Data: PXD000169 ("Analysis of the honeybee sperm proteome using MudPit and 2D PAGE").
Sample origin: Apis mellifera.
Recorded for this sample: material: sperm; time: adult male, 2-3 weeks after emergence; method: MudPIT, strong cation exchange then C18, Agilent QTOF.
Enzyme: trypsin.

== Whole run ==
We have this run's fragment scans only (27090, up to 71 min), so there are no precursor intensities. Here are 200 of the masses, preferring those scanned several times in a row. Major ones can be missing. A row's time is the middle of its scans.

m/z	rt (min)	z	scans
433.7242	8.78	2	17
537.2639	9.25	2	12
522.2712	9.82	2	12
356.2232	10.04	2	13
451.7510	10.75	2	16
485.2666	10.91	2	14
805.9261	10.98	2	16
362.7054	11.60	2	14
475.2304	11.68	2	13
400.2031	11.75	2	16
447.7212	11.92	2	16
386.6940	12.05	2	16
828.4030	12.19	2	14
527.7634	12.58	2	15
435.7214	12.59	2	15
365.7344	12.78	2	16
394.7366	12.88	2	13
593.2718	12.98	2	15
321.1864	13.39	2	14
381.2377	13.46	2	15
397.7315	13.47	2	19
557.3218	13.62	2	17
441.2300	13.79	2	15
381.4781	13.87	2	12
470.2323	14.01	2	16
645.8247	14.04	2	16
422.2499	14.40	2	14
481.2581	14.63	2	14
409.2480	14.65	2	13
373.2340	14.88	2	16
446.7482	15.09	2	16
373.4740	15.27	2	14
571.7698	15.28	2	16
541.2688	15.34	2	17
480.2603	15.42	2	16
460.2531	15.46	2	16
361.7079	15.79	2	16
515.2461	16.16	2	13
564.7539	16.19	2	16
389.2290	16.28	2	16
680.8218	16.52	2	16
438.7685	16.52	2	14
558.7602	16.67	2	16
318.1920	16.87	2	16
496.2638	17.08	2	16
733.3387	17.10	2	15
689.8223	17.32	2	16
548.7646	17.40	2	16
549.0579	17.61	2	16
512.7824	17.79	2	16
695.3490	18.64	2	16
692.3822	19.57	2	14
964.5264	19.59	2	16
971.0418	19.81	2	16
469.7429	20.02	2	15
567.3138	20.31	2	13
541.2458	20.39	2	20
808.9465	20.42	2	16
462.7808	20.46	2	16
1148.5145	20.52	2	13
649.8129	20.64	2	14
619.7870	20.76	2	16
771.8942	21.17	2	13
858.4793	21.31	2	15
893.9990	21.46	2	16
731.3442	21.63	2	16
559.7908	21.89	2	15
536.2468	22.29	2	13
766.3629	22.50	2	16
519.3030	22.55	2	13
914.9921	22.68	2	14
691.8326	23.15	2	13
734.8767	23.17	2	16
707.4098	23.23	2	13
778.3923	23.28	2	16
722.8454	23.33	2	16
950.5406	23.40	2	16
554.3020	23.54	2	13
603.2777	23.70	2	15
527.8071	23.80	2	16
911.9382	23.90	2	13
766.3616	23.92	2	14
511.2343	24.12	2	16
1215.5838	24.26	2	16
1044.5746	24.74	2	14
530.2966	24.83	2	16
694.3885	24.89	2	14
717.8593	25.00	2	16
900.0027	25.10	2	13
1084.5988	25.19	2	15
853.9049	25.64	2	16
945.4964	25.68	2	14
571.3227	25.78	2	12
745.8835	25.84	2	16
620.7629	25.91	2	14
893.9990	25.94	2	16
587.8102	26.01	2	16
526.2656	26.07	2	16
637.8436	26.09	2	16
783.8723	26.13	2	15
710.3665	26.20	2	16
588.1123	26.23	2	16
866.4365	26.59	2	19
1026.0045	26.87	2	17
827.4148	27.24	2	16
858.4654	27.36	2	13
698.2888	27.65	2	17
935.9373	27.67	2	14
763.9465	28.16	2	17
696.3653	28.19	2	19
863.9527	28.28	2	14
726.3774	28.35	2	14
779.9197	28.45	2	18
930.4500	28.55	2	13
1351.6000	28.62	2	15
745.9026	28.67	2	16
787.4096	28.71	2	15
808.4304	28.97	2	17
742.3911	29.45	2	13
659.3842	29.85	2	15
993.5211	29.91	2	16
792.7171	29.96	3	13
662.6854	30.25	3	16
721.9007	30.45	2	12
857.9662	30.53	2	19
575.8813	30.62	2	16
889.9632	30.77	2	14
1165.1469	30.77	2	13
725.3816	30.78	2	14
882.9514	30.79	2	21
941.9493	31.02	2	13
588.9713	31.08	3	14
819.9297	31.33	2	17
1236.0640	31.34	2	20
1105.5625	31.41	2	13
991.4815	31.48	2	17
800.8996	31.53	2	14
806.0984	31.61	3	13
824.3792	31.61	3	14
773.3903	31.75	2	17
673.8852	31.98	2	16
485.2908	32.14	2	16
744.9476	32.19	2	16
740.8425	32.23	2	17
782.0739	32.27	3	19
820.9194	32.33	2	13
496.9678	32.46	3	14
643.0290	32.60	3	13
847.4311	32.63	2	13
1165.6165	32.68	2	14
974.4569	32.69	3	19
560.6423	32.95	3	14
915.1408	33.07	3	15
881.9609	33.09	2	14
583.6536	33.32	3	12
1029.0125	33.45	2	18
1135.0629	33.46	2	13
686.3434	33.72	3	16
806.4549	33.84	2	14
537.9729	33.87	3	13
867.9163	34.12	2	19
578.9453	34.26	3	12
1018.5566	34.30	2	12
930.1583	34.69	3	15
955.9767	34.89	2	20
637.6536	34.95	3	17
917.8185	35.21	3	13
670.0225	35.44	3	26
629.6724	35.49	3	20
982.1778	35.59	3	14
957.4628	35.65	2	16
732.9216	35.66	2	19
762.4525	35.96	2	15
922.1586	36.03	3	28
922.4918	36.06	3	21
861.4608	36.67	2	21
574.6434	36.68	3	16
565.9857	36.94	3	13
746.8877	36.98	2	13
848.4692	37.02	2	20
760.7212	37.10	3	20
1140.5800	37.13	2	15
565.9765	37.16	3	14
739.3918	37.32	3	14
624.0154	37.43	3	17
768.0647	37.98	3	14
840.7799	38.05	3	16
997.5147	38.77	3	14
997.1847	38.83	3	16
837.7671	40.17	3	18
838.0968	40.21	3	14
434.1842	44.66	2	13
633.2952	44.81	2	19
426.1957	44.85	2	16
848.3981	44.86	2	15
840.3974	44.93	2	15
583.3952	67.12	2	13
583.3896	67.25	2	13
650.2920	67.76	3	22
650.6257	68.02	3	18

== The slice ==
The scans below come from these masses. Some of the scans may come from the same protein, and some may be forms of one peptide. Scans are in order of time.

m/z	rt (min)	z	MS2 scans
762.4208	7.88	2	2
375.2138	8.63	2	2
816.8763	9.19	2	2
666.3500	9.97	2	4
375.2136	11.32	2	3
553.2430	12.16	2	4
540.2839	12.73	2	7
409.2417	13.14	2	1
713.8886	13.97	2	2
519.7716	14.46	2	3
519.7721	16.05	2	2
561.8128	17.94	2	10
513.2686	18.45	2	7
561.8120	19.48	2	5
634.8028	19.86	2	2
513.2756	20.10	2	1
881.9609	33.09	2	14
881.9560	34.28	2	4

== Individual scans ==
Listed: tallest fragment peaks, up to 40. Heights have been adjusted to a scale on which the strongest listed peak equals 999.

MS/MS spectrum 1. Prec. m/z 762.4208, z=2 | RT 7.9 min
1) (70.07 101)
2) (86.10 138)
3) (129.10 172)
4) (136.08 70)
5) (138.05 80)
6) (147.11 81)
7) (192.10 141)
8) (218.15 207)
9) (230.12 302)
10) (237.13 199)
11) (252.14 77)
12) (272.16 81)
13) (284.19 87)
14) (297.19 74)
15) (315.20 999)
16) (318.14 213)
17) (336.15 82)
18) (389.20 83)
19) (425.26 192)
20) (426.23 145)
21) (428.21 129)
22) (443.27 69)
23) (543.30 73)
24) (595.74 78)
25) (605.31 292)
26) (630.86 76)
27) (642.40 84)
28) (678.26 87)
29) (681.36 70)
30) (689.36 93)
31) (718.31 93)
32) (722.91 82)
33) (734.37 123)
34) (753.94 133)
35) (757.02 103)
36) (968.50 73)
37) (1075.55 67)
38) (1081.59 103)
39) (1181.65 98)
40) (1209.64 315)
Call: YTAIERPHIQPAK
Reliability: 0.99
Next best: none in contention
Protein: Uncharacterized protein LOC100576320 (100576320, A0A7M7GMT6)
Peak identities: imm. P at 70.07, imm. L/I at 86.10, y1-H2O at 129.10, imm. Y at 136.08, y1 at 147.11, y2 at 218.15, a2 at 237.13, y3-H2O at 297.19, y3 at 315.20, b3-H2O at 318.14, b3 at 336.15, y4-NH3 at 426.23, y4 at 443.27, b10^2 at 605.31, b12^2 at 689.36, b6 at 734.37, b8 at 968.50, b9 at 1081.59, a10 at 1181.65, b10 at 1209.64

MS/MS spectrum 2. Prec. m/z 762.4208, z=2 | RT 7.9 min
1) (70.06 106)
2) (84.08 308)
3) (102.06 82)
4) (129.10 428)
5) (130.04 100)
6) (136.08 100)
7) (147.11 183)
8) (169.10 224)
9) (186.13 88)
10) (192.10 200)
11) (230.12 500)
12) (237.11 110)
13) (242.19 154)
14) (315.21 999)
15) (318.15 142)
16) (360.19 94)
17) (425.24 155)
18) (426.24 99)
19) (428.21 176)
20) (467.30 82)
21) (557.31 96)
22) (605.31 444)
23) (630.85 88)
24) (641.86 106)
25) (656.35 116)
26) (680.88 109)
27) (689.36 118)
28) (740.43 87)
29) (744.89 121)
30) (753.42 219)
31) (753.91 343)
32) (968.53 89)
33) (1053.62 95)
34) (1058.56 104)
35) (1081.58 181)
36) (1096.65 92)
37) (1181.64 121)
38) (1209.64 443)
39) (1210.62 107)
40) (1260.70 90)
Same precursor as scan 1 and at about the same time. The peaks in common include that scan's b9, b10, b10^2, b12^2, y1 and y3.
Call: YTAIERPHIQPAK
Reliability: 0.90
Next best: none in contention
Protein: Uncharacterized protein LOC100576320 (100576320, A0A7M7GMT6)
Peak identities: imm. P at 70.06, imm. K-NH3 at 84.08, imm. E at 102.06, y1-H2O at 129.10, imm. Y at 136.08, y1 at 147.11, int(PA) at 169.10, a2 at 237.11, y3 at 315.21, b3-H2O at 318.15, y4-NH3 at 426.24, b10^2 at 605.31, y12^2 at 680.88, b12^2 at 689.36, p-H2O^2 at 753.42, p-NH3^2 at 753.91, b8 at 968.53, y9-NH3 at 1058.56, b9 at 1081.58, a10 at 1181.64, b10 at 1209.64

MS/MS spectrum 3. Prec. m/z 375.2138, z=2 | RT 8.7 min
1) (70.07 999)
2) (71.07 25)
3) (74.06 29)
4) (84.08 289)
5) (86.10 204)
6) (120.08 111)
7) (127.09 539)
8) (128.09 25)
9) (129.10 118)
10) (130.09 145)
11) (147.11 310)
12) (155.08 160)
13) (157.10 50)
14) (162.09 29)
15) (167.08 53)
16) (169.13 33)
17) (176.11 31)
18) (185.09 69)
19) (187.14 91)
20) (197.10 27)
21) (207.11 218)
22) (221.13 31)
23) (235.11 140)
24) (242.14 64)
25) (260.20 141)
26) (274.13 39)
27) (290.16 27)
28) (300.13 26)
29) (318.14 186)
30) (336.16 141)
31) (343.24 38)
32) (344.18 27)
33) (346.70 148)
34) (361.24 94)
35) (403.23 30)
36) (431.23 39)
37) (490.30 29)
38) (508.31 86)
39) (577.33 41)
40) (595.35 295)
Call: GPSFTIK
Reliability: 0.99
Next best: none in contention
Protein: Outer dense fiber protein 3-B (LOC725444, A0A7M7MW81)
Peak identities: imm. P at 70.07, imm. P+i at 71.07, imm. K-NH3 at 84.08, imm. L/I at 86.10, imm. F at 120.08, a2 at 127.09, y1-H2O at 129.10, y1-NH3 at 130.09, y1 at 147.11, b2 at 155.08, int(PS-H2O) at 167.08, int(PS) at 185.09, int(SF-CO) at 207.11, int(SF) at 235.11, y2 at 260.20, int(SFT-H2O) at 318.14, int(SFT) at 336.16, y3-H2O at 343.24, y6^2 at 346.70, y3 at 361.24, y4-H2O at 490.30, y4 at 508.31, y5-H2O at 577.33, y5 at 595.35

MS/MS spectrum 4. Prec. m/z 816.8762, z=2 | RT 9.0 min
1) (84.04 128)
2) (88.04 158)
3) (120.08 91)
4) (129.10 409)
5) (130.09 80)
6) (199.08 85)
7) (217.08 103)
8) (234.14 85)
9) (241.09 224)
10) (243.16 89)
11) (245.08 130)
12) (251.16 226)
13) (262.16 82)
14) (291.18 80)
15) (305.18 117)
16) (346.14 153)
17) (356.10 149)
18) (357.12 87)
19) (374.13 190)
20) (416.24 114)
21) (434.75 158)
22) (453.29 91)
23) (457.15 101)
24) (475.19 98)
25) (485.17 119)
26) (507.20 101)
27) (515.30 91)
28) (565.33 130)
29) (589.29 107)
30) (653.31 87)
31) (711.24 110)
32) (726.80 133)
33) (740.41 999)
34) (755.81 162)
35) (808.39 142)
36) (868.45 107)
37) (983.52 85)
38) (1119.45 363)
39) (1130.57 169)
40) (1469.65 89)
Call: EEDEFDKPQVPGSR
Reliability: 0.99
Next best: none in contention
Protein: Pollen-specific leucine-rich repeat extensin-like protein 2 (LOC113218516, A0A7M7MW66)
Peak identities: imm. E-H2O at 84.04, imm. D at 88.04, imm. F at 120.08, b2-H2O at 241.09, a3 at 346.14, b3-H2O at 356.10, b3 at 374.13, y4 at 416.24, y8^2 at 434.75, int(KPQV) at 453.29, b4-H2O at 485.17, y5 at 515.30, y7 at 740.41, p-NH3^2 at 808.39, y9 at 983.52, y10 at 1130.57

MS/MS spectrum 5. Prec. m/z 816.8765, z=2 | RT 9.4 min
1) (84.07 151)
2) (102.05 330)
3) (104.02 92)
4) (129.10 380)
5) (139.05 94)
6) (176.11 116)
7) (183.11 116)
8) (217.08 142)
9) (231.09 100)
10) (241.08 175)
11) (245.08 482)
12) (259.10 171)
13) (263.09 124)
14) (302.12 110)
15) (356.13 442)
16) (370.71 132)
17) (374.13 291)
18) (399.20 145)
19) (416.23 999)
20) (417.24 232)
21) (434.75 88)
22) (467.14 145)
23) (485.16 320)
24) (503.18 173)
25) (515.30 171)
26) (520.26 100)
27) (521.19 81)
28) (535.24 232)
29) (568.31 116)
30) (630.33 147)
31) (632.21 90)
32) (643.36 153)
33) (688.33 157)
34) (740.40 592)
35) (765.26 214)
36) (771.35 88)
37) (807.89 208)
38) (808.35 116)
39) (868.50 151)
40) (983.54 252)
The same precursor as scan 4 and at about the same time. Shared peaks include that scan's b3, y4, y5, y7, y8^2 and y9.
Call: EEDEFDKPQVPGSR
Reliability: 0.99
Next best: none in contention
Protein: Pollen-specific leucine-rich repeat extensin-like protein 2 (LOC113218516, A0A7M7MW66)
Peak identities: a1 at 102.05, int(ED-CO) at 217.08, a2 at 231.09, b2-H2O at 241.08, int(ED) at 245.08, b2 at 259.10, y7^2 at 370.71, b3 at 374.13, y4-NH3 at 399.20, y4 at 416.23, y8^2 at 434.75, b4-H2O at 485.16, b4 at 503.18, y5 at 515.30, int(EDEF) at 521.19, y11^2 at 630.33, b5-H2O at 632.21, y6 at 643.36, y7 at 740.40, b6 at 765.26, p-H2O^2 at 807.89, p-NH3^2 at 808.35, y8 at 868.50, y9 at 983.54

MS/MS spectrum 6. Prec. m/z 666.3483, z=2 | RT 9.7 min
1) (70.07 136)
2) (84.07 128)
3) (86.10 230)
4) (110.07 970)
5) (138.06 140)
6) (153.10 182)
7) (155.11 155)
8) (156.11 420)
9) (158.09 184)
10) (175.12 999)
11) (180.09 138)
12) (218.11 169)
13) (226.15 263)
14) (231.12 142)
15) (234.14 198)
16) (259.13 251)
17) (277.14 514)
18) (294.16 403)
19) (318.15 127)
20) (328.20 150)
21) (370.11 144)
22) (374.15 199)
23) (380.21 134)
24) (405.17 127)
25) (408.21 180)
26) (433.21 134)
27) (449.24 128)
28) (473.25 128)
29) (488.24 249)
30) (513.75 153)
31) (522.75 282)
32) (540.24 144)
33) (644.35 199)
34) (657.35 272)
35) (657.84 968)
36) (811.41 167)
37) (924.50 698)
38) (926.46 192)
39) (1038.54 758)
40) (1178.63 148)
Call: HRNPAYTFGIR
Reliability: 0.90
Next best: none in contention
Protein: Outer dense fiber protein 3-B (LOC725444, A0A7M7MW81)
Peak identities: imm. P at 70.07, imm. L/I at 86.10, imm. H at 110.07, y1-NH3 at 158.09, y1 at 175.12, b2-NH3 at 277.14, b2 at 294.16, y3-NH3 at 328.20, a3 at 380.21, b3 at 408.21, int(PAYT) at 433.21, b4-NH3 at 488.24, b9-H2O^2 at 513.75, b9^2 at 522.75, p-H2O^2 at 657.35, p-NH3^2 at 657.84, y8 at 924.50, y9 at 1038.54

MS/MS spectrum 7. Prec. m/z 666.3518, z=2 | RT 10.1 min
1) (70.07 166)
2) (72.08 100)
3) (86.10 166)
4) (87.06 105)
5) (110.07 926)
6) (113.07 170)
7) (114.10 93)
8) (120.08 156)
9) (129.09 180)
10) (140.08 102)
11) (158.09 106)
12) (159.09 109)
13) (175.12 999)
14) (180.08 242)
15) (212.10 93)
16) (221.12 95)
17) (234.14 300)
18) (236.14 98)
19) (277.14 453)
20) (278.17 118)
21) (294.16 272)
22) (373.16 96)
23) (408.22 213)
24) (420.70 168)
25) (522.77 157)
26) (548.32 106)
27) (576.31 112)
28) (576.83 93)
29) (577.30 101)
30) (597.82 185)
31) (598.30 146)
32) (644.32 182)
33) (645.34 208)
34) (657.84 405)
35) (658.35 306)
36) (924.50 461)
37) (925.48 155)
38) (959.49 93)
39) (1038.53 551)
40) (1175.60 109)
The same precursor as scan 6 and at about the same time. Recurring here: scan 6's b2, b3, y1, y8 and y9.
Call: HRNPAYTFGIR
Reliability: 0.99
Next best: none in contention
Protein: Outer dense fiber protein 3-B (LOC725444, A0A7M7MW81)
Peak identities: imm. P at 70.07, imm. L/I at 86.10, imm. N at 87.06, imm. H at 110.07, imm. F at 120.08, y1-NH3 at 158.09, y1 at 175.12, int(NP) at 212.10, b2-NH3 at 277.14, b2 at 294.16, b3 at 408.22, b7^2 at 420.70, b9^2 at 522.77, b5 at 576.31, y10^2 at 597.82, p-NH3^2 at 657.84, p-NH3^2+i at 658.35, y8 at 924.50, y9 at 1038.53

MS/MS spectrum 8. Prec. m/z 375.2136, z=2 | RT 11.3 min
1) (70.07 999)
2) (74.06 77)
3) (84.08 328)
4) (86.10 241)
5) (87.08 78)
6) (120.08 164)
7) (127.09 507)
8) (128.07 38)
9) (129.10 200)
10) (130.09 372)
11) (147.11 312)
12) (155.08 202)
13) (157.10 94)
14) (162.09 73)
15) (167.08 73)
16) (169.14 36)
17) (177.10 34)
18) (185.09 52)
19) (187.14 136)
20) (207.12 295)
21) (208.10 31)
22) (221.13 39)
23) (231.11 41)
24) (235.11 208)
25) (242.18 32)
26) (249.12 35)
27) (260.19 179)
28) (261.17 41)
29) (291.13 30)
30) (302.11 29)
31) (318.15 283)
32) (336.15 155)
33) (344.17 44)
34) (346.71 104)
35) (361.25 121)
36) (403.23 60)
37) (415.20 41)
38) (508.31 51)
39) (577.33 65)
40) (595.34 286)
Same precursor as scan 3, but 3 min later. The peaks in common include that scan's b2, y1, y2, y3, y4 and y5.
Call: GPSFTIK
Reliability: 0.99
Next best: none in contention
Protein: Outer dense fiber protein 3-B (LOC725444, A0A7M7MW81)
Peak identities: imm. P at 70.07, imm. T at 74.06, imm. K-NH3 at 84.08, imm. L/I at 86.10, imm. F at 120.08, a2 at 127.09, y1-H2O at 129.10, y1-NH3 at 130.09, y1 at 147.11, b2 at 155.08, int(PS-CO) at 157.10, int(PS-H2O) at 167.08, int(PS) at 185.09, int(SF-CO) at 207.12, int(FT-H2O) at 231.11, int(SF) at 235.11, y2-H2O at 242.18, int(FT) at 249.12, y2 at 260.19, int(SFT-H2O) at 318.15, int(SFT) at 336.15, y3 at 361.25, y4 at 508.31, y5-H2O at 577.33, y5 at 595.34

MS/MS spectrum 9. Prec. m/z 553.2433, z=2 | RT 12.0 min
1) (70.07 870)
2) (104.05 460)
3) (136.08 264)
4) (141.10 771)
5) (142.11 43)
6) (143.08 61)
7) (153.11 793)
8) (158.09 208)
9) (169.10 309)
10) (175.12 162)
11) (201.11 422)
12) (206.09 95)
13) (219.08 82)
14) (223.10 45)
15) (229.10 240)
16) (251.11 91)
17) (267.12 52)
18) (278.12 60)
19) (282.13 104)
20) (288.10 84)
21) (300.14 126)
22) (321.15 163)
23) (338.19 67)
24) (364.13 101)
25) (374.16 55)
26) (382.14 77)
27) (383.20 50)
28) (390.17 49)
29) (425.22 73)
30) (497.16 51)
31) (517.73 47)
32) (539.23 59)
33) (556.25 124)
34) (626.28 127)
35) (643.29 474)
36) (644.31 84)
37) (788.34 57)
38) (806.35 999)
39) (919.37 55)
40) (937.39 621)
Call: APMYSMSYR
Reliability: 0.99
Next best: none in contention
Protein: Outer dense fiber protein 3-B (LOC725444, A0A7M7MW81)
Peak identities: imm. P at 70.07, imm. M at 104.05, imm. Y at 136.08, a2 at 141.10, y1-NH3 at 158.09, b2 at 169.10, y1 at 175.12, int(PM-CO) at 201.11, int(SM) at 219.08, int(PM) at 229.10, int(YS) at 251.11, b3-H2O at 282.13, b3 at 300.14, y2-NH3 at 321.15, y2 at 338.19, int(MYS-H2O) at 364.13, int(MYS) at 382.14, y3 at 425.22, y8^2 at 517.73, y4-NH3 at 539.23, y4 at 556.25, y5-NH3 at 626.28, y5 at 643.29, y6-H2O at 788.34, y6 at 806.35, y7-H2O at 919.37, y7 at 937.39

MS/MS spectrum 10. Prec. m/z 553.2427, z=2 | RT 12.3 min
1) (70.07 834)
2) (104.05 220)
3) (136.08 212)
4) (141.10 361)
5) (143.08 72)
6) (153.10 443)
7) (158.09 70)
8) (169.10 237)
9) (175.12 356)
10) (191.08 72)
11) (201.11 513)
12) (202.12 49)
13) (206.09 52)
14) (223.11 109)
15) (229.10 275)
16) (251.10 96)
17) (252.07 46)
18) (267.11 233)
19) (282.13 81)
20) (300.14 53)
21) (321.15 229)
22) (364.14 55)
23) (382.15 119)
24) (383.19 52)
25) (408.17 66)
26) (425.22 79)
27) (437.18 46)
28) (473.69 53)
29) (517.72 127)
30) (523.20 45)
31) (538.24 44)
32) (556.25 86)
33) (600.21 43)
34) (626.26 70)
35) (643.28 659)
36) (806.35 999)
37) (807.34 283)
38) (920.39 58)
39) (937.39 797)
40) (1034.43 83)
Same precursor as scan 9 and at about the same time. The peaks in common include that scan's b3, y1, y3, y4, y5, y6, y7 and y8^2.
Call: APMYSMSYR
Reliability: 0.99
Next best: none in contention
Protein: Outer dense fiber protein 3-B (LOC725444, A0A7M7MW81)
Peak identities: imm. P at 70.07, imm. M at 104.05, imm. Y at 136.08, a2 at 141.10, y1-NH3 at 158.09, b2 at 169.10, y1 at 175.12, int(PM-CO) at 201.11, int(YS-CO) at 223.11, int(PM) at 229.10, int(YS) at 251.10, b3-H2O at 282.13, b3 at 300.14, y2-NH3 at 321.15, int(MYS-H2O) at 364.14, int(MYS) at 382.15, y3 at 425.22, y8^2 at 517.72, y4-H2O at 538.24, y4 at 556.25, y5-NH3 at 626.26, y5 at 643.28, y6 at 806.35, y6+i at 807.34, y7-NH3 at 920.39, y7 at 937.39, y8 at 1034.43

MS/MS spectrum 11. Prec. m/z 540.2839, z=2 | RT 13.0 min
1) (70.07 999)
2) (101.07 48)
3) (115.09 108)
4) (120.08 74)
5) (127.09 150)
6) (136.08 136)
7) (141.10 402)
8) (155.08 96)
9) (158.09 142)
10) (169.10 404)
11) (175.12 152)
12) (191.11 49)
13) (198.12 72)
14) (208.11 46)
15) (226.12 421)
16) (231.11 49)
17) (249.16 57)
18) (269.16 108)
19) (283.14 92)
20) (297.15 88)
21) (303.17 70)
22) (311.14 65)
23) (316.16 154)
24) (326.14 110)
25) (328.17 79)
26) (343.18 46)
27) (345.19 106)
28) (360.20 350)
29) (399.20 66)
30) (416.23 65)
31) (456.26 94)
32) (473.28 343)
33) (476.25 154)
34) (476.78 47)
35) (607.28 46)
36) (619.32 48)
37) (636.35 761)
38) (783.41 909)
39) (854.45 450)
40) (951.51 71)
Call: AGPAFYIGQR
Reliability: 0.99
Next best: none in contention
Protein: Outer dense fiber protein 3-B (LOC725444, A0A7M7MW81)
Peak identities: imm. P at 70.07, a2 at 101.07, imm. F at 120.08, int(GP-CO) at 127.09, imm. Y at 136.08, int(PA-CO) at 141.10, int(GP) at 155.08, y1-NH3 at 158.09, int(PA) at 169.10, y1 at 175.12, a3 at 198.12, b3-H2O at 208.11, b3 at 226.12, a4 at 269.16, int(FY-CO) at 283.14, b4 at 297.15, y2 at 303.17, int(FY) at 311.14, int(PAF) at 316.16, y3 at 360.20, y4-NH3 at 456.26, y4 at 473.28, y8^2 at 476.25, b6 at 607.28, y5-NH3 at 619.32, y5 at 636.35, y6 at 783.41, y7 at 854.45, y8 at 951.51

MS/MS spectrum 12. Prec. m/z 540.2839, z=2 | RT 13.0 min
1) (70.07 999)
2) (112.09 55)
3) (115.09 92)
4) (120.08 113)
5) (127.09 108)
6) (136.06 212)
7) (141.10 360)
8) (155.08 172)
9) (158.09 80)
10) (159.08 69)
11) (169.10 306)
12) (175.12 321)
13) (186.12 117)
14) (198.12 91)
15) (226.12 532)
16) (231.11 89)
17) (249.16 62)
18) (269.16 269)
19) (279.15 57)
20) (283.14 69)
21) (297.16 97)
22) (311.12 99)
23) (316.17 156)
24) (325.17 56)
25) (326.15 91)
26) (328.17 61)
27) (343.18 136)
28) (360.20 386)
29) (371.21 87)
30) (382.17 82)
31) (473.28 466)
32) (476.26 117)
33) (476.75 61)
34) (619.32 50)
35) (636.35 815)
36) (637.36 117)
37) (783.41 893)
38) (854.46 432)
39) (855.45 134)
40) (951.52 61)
Same precursor as scan 11 and at about the same time. Recurring here: scan 11's y1, y3, y4, y5, y6, y7, y8 and y8^2.
Call: AGPAFYIGQR
Reliability: 0.99
Next best: none in contention
Protein: Outer dense fiber protein 3-B (LOC725444, A0A7M7MW81)
Peak identities: imm. P at 70.07, imm. R-NH3 at 112.09, imm. F at 120.08, int(GP-CO) at 127.09, int(PA-CO) at 141.10, int(GP) at 155.08, y1-NH3 at 158.09, int(PA) at 169.10, y1 at 175.12, a3 at 198.12, b3 at 226.12, a4 at 269.16, b4-H2O at 279.15, b4 at 297.16, y3-NH3 at 343.18, y3 at 360.20, int(AFY) at 382.17, y4 at 473.28, y8^2 at 476.26, y5-NH3 at 619.32, y5 at 636.35, y6 at 783.41, y7 at 854.46, y7+i at 855.45, y8 at 951.52

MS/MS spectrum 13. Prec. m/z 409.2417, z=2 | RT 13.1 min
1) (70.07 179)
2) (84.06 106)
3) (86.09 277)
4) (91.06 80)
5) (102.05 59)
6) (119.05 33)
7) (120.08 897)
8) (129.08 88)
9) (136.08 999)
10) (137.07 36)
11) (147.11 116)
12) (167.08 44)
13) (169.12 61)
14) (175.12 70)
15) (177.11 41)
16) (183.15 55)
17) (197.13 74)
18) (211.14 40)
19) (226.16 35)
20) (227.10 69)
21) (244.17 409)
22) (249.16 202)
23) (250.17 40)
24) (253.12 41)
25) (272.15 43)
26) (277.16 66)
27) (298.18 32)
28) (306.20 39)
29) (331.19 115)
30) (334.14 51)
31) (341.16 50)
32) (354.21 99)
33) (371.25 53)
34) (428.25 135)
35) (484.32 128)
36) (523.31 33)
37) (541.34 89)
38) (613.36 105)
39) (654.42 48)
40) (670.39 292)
Call: YLLPSPK
Reliability: 0.99
Next best: none in contention
Protein: Outer dense fiber protein 3-B (LOC725444, A0A7M7MW81)
Peak identities: imm. P at 70.07, imm. Y at 136.08, y1 at 147.11, y2 at 244.17, a2 at 249.16, b2 at 277.16, int(LPS) at 298.18, y3 at 331.19, y4 at 428.25, y5-H2O at 523.31, y5 at 541.34, y6 at 654.42

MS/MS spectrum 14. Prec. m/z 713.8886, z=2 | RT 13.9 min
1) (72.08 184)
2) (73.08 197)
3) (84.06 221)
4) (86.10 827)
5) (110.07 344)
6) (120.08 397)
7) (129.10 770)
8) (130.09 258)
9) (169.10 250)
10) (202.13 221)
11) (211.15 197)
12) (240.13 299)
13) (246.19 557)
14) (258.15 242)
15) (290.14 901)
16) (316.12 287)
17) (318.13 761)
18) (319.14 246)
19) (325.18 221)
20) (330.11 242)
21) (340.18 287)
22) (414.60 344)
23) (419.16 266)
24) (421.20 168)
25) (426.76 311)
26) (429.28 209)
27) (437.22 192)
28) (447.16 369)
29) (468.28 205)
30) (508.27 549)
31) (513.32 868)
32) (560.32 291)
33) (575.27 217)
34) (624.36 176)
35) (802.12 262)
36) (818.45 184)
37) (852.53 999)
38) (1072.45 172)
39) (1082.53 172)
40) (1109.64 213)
Call: MWEKPLEPAVVK
Reliability: 0.99
Next best: none in contention
Protein: Pollen-specific leucine-rich repeat extensin-like protein 2 (LOC113218516, A0A7M7MW66)
Peak identities: imm. V at 72.08, imm. L/I at 86.10, y1-H2O at 129.10, y1-NH3 at 130.09, int(PA) at 169.10, int(EK-H2O) at 240.13, y2 at 246.19, int(EK) at 258.15, a2 at 290.14, int(WE) at 316.12, b2 at 318.13, int(PLE) at 340.18, a3 at 419.16, y8^2 at 426.76, b3 at 447.16, int(EKPL) at 468.28, int(PLEPA) at 508.27, y5 at 513.32, b4 at 575.27, y6-H2O at 624.36, y8 at 852.53, b9 at 1082.53, y10 at 1109.64

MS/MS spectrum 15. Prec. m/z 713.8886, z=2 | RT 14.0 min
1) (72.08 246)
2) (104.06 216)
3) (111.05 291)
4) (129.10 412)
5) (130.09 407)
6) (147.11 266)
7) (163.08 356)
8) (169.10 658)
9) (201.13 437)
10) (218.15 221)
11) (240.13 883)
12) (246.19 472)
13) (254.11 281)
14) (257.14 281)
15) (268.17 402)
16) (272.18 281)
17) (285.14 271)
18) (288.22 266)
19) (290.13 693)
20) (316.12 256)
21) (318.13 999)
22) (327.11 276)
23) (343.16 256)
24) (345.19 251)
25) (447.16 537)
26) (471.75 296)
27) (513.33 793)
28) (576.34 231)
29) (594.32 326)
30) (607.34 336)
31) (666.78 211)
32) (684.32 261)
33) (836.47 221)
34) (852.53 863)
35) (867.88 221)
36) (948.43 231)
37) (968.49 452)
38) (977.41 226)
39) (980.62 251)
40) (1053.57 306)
The same precursor as scan 14 and at about the same time. The peaks in common include scan 14's b2, b3, y2, y5 and y8.
Call: MWEKPLEPAVVK
Reliability: 0.99
Next best: none in contention
Protein: Pollen-specific leucine-rich repeat extensin-like protein 2 (LOC113218516, A0A7M7MW66)
Peak identities: y1-H2O at 129.10, y1-NH3 at 130.09, y1 at 147.11, y2 at 246.19, int(PAV) at 268.17, a2 at 290.13, b2 at 318.13, b3 at 447.16, y5 at 513.33, int(PLEPAV) at 607.34, y8 at 852.53, y9 at 980.62

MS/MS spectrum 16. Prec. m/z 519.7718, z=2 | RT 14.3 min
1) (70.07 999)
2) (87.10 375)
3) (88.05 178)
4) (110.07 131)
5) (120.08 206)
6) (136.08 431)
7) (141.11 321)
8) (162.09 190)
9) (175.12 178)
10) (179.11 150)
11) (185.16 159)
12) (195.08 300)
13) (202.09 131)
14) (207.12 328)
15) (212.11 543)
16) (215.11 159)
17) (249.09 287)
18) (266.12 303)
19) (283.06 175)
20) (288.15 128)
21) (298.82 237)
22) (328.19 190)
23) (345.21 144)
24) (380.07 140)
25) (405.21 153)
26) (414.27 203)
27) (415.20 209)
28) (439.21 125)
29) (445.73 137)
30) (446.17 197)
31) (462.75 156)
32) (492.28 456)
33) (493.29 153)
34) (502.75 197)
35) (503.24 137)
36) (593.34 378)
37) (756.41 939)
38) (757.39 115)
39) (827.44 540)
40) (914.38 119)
Call: NPAYTFGIR
Reliability: 0.99
Next best: none in contention
Protein: Outer dense fiber protein 3-B (LOC725444, A0A7M7MW81)
Peak identities: imm. P at 70.07, imm. F at 120.08, imm. Y at 136.08, y1 at 175.12, b2-NH3 at 195.08, b2 at 212.11, b3-NH3 at 266.12, y3-NH3 at 328.19, y7-H2O^2 at 405.21, y8^2 at 462.75, y4 at 492.28, y4+i at 493.29, y5 at 593.34, y6 at 756.41, y7 at 827.44

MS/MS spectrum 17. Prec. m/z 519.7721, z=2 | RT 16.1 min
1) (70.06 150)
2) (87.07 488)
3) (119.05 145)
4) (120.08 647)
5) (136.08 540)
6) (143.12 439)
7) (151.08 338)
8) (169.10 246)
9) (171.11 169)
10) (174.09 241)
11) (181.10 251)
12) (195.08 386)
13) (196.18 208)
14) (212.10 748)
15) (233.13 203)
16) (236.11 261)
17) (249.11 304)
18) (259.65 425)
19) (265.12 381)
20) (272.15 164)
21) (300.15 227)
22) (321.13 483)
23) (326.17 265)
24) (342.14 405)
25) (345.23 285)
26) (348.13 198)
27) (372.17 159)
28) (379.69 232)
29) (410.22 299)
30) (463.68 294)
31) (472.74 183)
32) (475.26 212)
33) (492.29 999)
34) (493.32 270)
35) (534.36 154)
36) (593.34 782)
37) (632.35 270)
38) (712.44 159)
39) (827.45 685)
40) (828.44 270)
Same precursor as scan 16, but 2 min later. Recurring here: scan 16's b2, y4, y5 and y7.
Call: NPAYTFGIR
Reliability: 0.99
Next best: none in contention
Protein: Outer dense fiber protein 3-B (LOC725444, A0A7M7MW81)
Peak identities: imm. P at 70.06, imm. F at 120.08, imm. Y at 136.08, int(PA) at 169.10, b2-NH3 at 195.08, b2 at 212.10, b3-H2O at 265.12, y3 at 345.23, y4-NH3 at 475.26, y4 at 492.29, y5 at 593.34, y7 at 827.45, y7+i at 828.44

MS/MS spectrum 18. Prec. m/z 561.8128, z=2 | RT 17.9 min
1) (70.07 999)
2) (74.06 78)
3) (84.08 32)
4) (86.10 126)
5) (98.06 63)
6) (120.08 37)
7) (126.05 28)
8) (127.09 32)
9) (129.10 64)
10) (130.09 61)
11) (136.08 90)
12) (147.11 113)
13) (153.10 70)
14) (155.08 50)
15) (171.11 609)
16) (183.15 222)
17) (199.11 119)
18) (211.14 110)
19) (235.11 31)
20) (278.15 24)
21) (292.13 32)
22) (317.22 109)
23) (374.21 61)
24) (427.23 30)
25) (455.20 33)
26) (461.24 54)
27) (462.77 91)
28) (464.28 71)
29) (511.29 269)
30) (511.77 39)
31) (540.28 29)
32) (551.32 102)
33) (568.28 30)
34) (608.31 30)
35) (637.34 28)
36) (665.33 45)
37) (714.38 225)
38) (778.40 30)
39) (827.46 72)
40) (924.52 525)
Call: TPPIYSFGIK
Reliability: 0.99
Next best: none in contention
Protein: Outer dense fiber protein 3-B (LOC725444, A0A7M7MW81)
Peak identities: a1 at 74.06, imm. K-NH3 at 84.08, imm. L/I at 86.10, imm. F at 120.08, y1-H2O at 129.10, y1-NH3 at 130.09, imm. Y at 136.08, y1 at 147.11, a2 at 171.11, int(PI-CO) at 183.15, b2 at 199.11, int(PI) at 211.14, int(SF) at 235.11, b3-H2O at 278.15, int(SFG) at 292.13, y3 at 317.22, int(PIY) at 374.21, int(YSFG) at 455.20, int(PIYS) at 461.24, y8^2 at 462.77, y4 at 464.28, y9^2 at 511.29, y5 at 551.32, int(PIYSF) at 608.31, int(PIYSFG) at 665.33, y6 at 714.38, y7 at 827.46, y8 at 924.52

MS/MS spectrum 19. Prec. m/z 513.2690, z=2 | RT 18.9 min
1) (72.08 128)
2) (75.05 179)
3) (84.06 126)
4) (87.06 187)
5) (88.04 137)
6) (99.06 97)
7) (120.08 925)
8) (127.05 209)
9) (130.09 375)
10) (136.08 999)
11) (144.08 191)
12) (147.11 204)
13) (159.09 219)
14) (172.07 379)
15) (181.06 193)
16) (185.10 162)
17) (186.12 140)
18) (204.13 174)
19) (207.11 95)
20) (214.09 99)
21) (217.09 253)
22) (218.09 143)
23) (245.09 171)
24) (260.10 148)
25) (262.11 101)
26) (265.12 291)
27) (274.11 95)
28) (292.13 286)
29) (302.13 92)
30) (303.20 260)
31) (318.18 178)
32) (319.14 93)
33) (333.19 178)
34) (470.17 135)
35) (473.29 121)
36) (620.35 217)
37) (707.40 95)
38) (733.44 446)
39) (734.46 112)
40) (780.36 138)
Call: NGFSFGLVGK
Reliability: 0.90
Next best: none in contention
Protein: Outer dense fiber protein 3-B (LOC725444, A0A7M7MW81)
Peak identities: imm. V at 72.08, a1 at 87.06, imm. F at 120.08, y1-NH3 at 130.09, a2 at 144.08, y1 at 147.11, b2 at 172.07, y2-H2O at 186.12, y2 at 204.13, int(GFS) at 292.13, y3 at 303.20, int(FGL) at 318.18, b3 at 319.14, y5 at 473.29, y6 at 620.35, y7 at 707.40

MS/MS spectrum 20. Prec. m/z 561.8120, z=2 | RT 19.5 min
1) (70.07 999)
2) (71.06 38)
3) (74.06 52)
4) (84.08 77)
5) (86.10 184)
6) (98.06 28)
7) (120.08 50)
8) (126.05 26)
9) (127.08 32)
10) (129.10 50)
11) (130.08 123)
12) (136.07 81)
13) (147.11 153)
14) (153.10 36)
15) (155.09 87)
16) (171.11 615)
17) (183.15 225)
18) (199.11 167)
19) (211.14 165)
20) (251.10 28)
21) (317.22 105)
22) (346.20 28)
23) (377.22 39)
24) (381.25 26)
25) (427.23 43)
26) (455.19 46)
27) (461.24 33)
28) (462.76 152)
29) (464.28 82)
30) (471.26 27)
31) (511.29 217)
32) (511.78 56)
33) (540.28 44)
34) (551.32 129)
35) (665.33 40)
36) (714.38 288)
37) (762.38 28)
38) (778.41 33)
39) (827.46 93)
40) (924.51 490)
The same precursor as scan 18, but 2 min later. Recurring here: scan 18's y3, y4, y5, y6, y7, y8, y8^2 and y9^2.
Call: TPPIYSFGIK
Reliability: 0.99
Next best: none in contention
Protein: Outer dense fiber protein 3-B (LOC725444, A0A7M7MW81)
Peak identities: a1 at 74.06, imm. K-NH3 at 84.08, imm. L/I at 86.10, imm. F at 120.08, y1-H2O at 129.10, y1-NH3 at 130.08, imm. Y at 136.07, y1 at 147.11, a2 at 171.11, int(PI-CO) at 183.15, b2 at 199.11, int(PI) at 211.14, int(YS) at 251.10, y3 at 317.22, int(YSFG) at 455.19, int(PIYS) at 461.24, y8^2 at 462.76, y4 at 464.28, int(PPIY) at 471.26, y9^2 at 511.29, y9^2+i at 511.78, y5 at 551.32, int(PIYSFG) at 665.33, y6 at 714.38, y7 at 827.46, y8 at 924.51

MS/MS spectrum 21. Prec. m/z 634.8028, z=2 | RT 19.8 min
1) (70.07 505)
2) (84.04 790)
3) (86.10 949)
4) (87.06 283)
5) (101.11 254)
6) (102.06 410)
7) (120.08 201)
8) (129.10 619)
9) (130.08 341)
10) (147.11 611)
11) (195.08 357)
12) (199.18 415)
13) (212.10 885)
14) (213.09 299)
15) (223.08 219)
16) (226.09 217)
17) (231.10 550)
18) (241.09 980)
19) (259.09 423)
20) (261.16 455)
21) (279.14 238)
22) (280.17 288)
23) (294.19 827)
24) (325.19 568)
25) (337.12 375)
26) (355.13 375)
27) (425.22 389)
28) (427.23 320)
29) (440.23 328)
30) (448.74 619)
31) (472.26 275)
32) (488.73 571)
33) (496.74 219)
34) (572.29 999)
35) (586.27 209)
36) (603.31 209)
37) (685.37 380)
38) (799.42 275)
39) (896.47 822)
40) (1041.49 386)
Call: EENPNLFMFK
Reliability: 0.99
Next best: none in contention
Protein: Pollen-specific leucine-rich repeat extensin-like protein 2 (LOC113218516, A0A7M7MW66)
Peak identities: imm. P at 70.07, imm. E-H2O at 84.04, imm. L/I at 86.10, imm. N at 87.06, imm. K at 101.11, a1 at 102.06, imm. F at 120.08, y1-H2O at 129.10, y1 at 147.11, int(NP) at 212.10, a2 at 231.10, b2-H2O at 241.09, b2 at 259.09, int(LF) at 261.16, y2 at 294.19, int(PNL) at 325.19, b3-H2O at 355.13, y3 at 425.22, y7-NH3^2 at 440.23, y7^2 at 448.74, int(PNLF) at 472.26, y4 at 572.29, y5 at 685.37, y6 at 799.42, y7 at 896.47

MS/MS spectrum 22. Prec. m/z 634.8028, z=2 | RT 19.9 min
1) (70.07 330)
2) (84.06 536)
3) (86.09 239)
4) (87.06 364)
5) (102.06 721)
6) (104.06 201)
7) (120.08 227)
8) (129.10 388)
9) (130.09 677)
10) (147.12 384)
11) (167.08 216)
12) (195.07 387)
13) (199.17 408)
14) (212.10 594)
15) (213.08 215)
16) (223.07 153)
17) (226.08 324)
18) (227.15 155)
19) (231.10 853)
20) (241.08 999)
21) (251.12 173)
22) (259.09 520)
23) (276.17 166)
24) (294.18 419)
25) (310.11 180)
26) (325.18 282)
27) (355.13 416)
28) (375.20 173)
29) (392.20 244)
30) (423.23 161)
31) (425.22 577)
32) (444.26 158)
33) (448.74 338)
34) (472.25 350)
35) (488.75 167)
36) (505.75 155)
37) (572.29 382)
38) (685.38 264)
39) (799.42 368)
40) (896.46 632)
Same precursor as scan 21 and at about the same time. Shared peaks include scan 21's y1, y2, y3, y4, y5, y6, y7 and y7^2.
Call: EENPNLFMFK
Reliability: 0.99
Next best: none in contention
Protein: Pollen-specific leucine-rich repeat extensin-like protein 2 (LOC113218516, A0A7M7MW66)
Peak identities: imm. P at 70.07, imm. L/I at 86.09, imm. N at 87.06, a1 at 102.06, imm. F at 120.08, y1-H2O at 129.10, y1-NH3 at 130.09, y1 at 147.12, int(NP) at 212.10, a2 at 231.10, b2-H2O at 241.08, b2 at 259.09, y2-H2O at 276.17, y2 at 294.18, int(PNL) at 325.18, b3-H2O at 355.13, int(NLF) at 375.20, int(LFM) at 392.20, y3 at 425.22, y7^2 at 448.74, int(PNLF) at 472.25, y8^2 at 505.75, y4 at 572.29, y5 at 685.38, y6 at 799.42, y7 at 896.46

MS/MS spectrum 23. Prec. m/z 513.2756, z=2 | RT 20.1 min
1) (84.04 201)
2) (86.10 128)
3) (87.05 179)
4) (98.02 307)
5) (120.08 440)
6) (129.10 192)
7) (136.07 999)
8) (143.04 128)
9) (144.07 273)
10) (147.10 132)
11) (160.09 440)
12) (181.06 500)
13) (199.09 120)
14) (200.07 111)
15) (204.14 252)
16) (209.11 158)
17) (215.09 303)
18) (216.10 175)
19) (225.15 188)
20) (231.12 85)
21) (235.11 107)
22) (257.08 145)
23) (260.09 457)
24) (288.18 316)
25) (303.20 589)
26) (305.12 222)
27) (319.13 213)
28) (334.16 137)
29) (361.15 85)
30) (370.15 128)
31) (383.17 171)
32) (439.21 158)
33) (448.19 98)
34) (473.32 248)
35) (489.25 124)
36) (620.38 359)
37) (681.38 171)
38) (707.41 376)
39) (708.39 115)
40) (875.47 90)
Same precursor as scan 19. Recurring here: scan 19's b3, y2, y3 and y7.
Call: NGFSFGLVGK
Reliability: 0.99
Next best: none in contention
Protein: Outer dense fiber protein 3-B (LOC725444, A0A7M7MW81)
Peak identities: imm. L/I at 86.10, a1 at 87.05, imm. F at 120.08, y2 at 204.14, y3 at 303.20, b3 at 319.13, y5 at 473.32, y6 at 620.38, y7 at 707.41

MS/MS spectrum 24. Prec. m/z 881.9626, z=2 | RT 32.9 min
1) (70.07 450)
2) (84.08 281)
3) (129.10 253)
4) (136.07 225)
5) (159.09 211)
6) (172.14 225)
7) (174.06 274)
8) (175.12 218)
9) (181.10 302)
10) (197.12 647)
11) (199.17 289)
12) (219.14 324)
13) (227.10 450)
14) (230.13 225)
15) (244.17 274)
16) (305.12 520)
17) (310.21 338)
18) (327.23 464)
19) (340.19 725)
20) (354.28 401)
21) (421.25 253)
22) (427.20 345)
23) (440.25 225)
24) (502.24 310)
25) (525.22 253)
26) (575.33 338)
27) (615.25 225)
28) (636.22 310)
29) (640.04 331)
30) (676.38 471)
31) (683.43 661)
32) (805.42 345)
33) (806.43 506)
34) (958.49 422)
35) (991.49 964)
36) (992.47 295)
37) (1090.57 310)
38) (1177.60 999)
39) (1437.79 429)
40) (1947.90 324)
Call: VPELFSVWETPFVGR
Reliability: 0.99
Next best: none in contention
Protein: Uncharacterized protein LOC100576320 (100576320, A0A7M7GMT6)
Peak identities: imm. P at 70.07, imm. W at 159.09, y1 at 175.12, b2 at 197.12, int(PEL) at 340.19, b4-H2O at 421.25, y5 at 575.33, y6 at 676.38, y7 at 805.42, b8 at 958.49, y8 at 991.49, y9 at 1090.57, y10 at 1177.60, y12 at 1437.79

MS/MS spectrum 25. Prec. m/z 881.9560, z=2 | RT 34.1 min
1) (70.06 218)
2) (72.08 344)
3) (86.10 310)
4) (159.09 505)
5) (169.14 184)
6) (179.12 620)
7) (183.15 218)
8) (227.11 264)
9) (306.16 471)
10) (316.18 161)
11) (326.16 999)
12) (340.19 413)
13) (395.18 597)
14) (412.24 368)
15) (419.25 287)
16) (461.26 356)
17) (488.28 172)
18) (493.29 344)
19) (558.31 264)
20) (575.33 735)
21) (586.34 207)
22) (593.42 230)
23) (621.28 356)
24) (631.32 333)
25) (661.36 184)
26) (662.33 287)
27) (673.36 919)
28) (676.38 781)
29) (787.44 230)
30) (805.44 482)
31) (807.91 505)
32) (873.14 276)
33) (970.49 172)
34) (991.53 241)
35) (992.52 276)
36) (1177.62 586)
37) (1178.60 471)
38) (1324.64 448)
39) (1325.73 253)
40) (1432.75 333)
The same precursor as scan 24. Shared peaks include scan 24's y5, y6 and y10.
Call: VPELFSVWETPFVGR
Reliability: 0.99
Next best: none in contention
Protein: Uncharacterized protein LOC100576320 (100576320, A0A7M7GMT6)
Peak identities: imm. V at 72.08, imm. L/I at 86.10, imm. W at 159.09, a2 at 169.14, b2-H2O at 179.12, b3 at 326.16, int(PEL) at 340.19, y4-NH3 at 461.26, y5-NH3 at 558.31, y5 at 575.33, b5 at 586.34, b6 at 673.36, y6 at 676.38, y7-H2O at 787.44, y7 at 805.44, y8 at 991.53, y10 at 1177.62, y11 at 1324.64, b12 at 1432.75

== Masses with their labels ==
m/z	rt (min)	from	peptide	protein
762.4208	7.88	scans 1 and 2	YTAIERPHIQPAK	Uncharacterized protein LOC100576320 (A0A7M7GMT6)
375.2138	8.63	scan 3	GPSFTIK	Outer dense fiber protein 3-B (A0A7M7MW81)
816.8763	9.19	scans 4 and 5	EEDEFDKPQVPGSR	Pollen-specific leucine-rich repeat extensin-like protein 2 (A0A7M7MW66)
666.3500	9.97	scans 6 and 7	HRNPAYTFGIR	Outer dense fiber protein 3-B (A0A7M7MW81)
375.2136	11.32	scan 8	GPSFTIK	Outer dense fiber protein 3-B (A0A7M7MW81)
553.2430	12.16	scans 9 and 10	APMYSMSYR	Outer dense fiber protein 3-B (A0A7M7MW81)
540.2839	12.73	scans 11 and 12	AGPAFYIGQR	Outer dense fiber protein 3-B (A0A7M7MW81)
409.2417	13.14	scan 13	YLLPSPK	Outer dense fiber protein 3-B (A0A7M7MW81)
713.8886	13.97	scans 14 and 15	MWEKPLEPAVVK	Pollen-specific leucine-rich repeat extensin-like protein 2 (A0A7M7MW66)
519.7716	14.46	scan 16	NPAYTFGIR	Outer dense fiber protein 3-B (A0A7M7MW81)
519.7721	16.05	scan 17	NPAYTFGIR	Outer dense fiber protein 3-B (A0A7M7MW81)
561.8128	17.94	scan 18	TPPIYSFGIK	Outer dense fiber protein 3-B (A0A7M7MW81)
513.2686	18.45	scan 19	NGFSFGLVGK	Outer dense fiber protein 3-B (A0A7M7MW81)
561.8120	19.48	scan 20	TPPIYSFGIK	Outer dense fiber protein 3-B (A0A7M7MW81)
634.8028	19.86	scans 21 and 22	EENPNLFMFK	Pollen-specific leucine-rich repeat extensin-like protein 2 (A0A7M7MW66)
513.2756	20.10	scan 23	NGFSFGLVGK	Outer dense fiber protein 3-B (A0A7M7MW81)
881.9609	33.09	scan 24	VPELFSVWETPFVGR	Uncharacterized protein LOC100576320 (A0A7M7GMT6)
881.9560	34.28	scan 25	VPELFSVWETPFVGR	Uncharacterized protein LOC100576320 (A0A7M7GMT6)

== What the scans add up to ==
- Scans 1, 2, 24 and 25: 2 peptides of Uncharacterized protein LOC100576320 (100576320, A0A7M7GMT6). These scans cover residues 155-167 and 174-188 of its 225 residues.
- Scans 3, 6, 7, 8, 9, 10, 11, 12, 13, 16, 17, 18, 19, 20 and 23: 8 peptides of Outer dense fiber protein 3-B (LOC725444, A0A7M7MW81). These scans cover residues 47-57, 79-88, 109-122, 144-153, 177-185 and 206-215 of its 231 residues.
- Scans 4, 5, 14, 15, 21 and 22: 3 peptides of Pollen-specific leucine-rich repeat extensin-like protein 2 (LOC113218516, A0A7M7MW66). These scans cover residues 136-149, 181-190 and 228-239 of its 260 residues.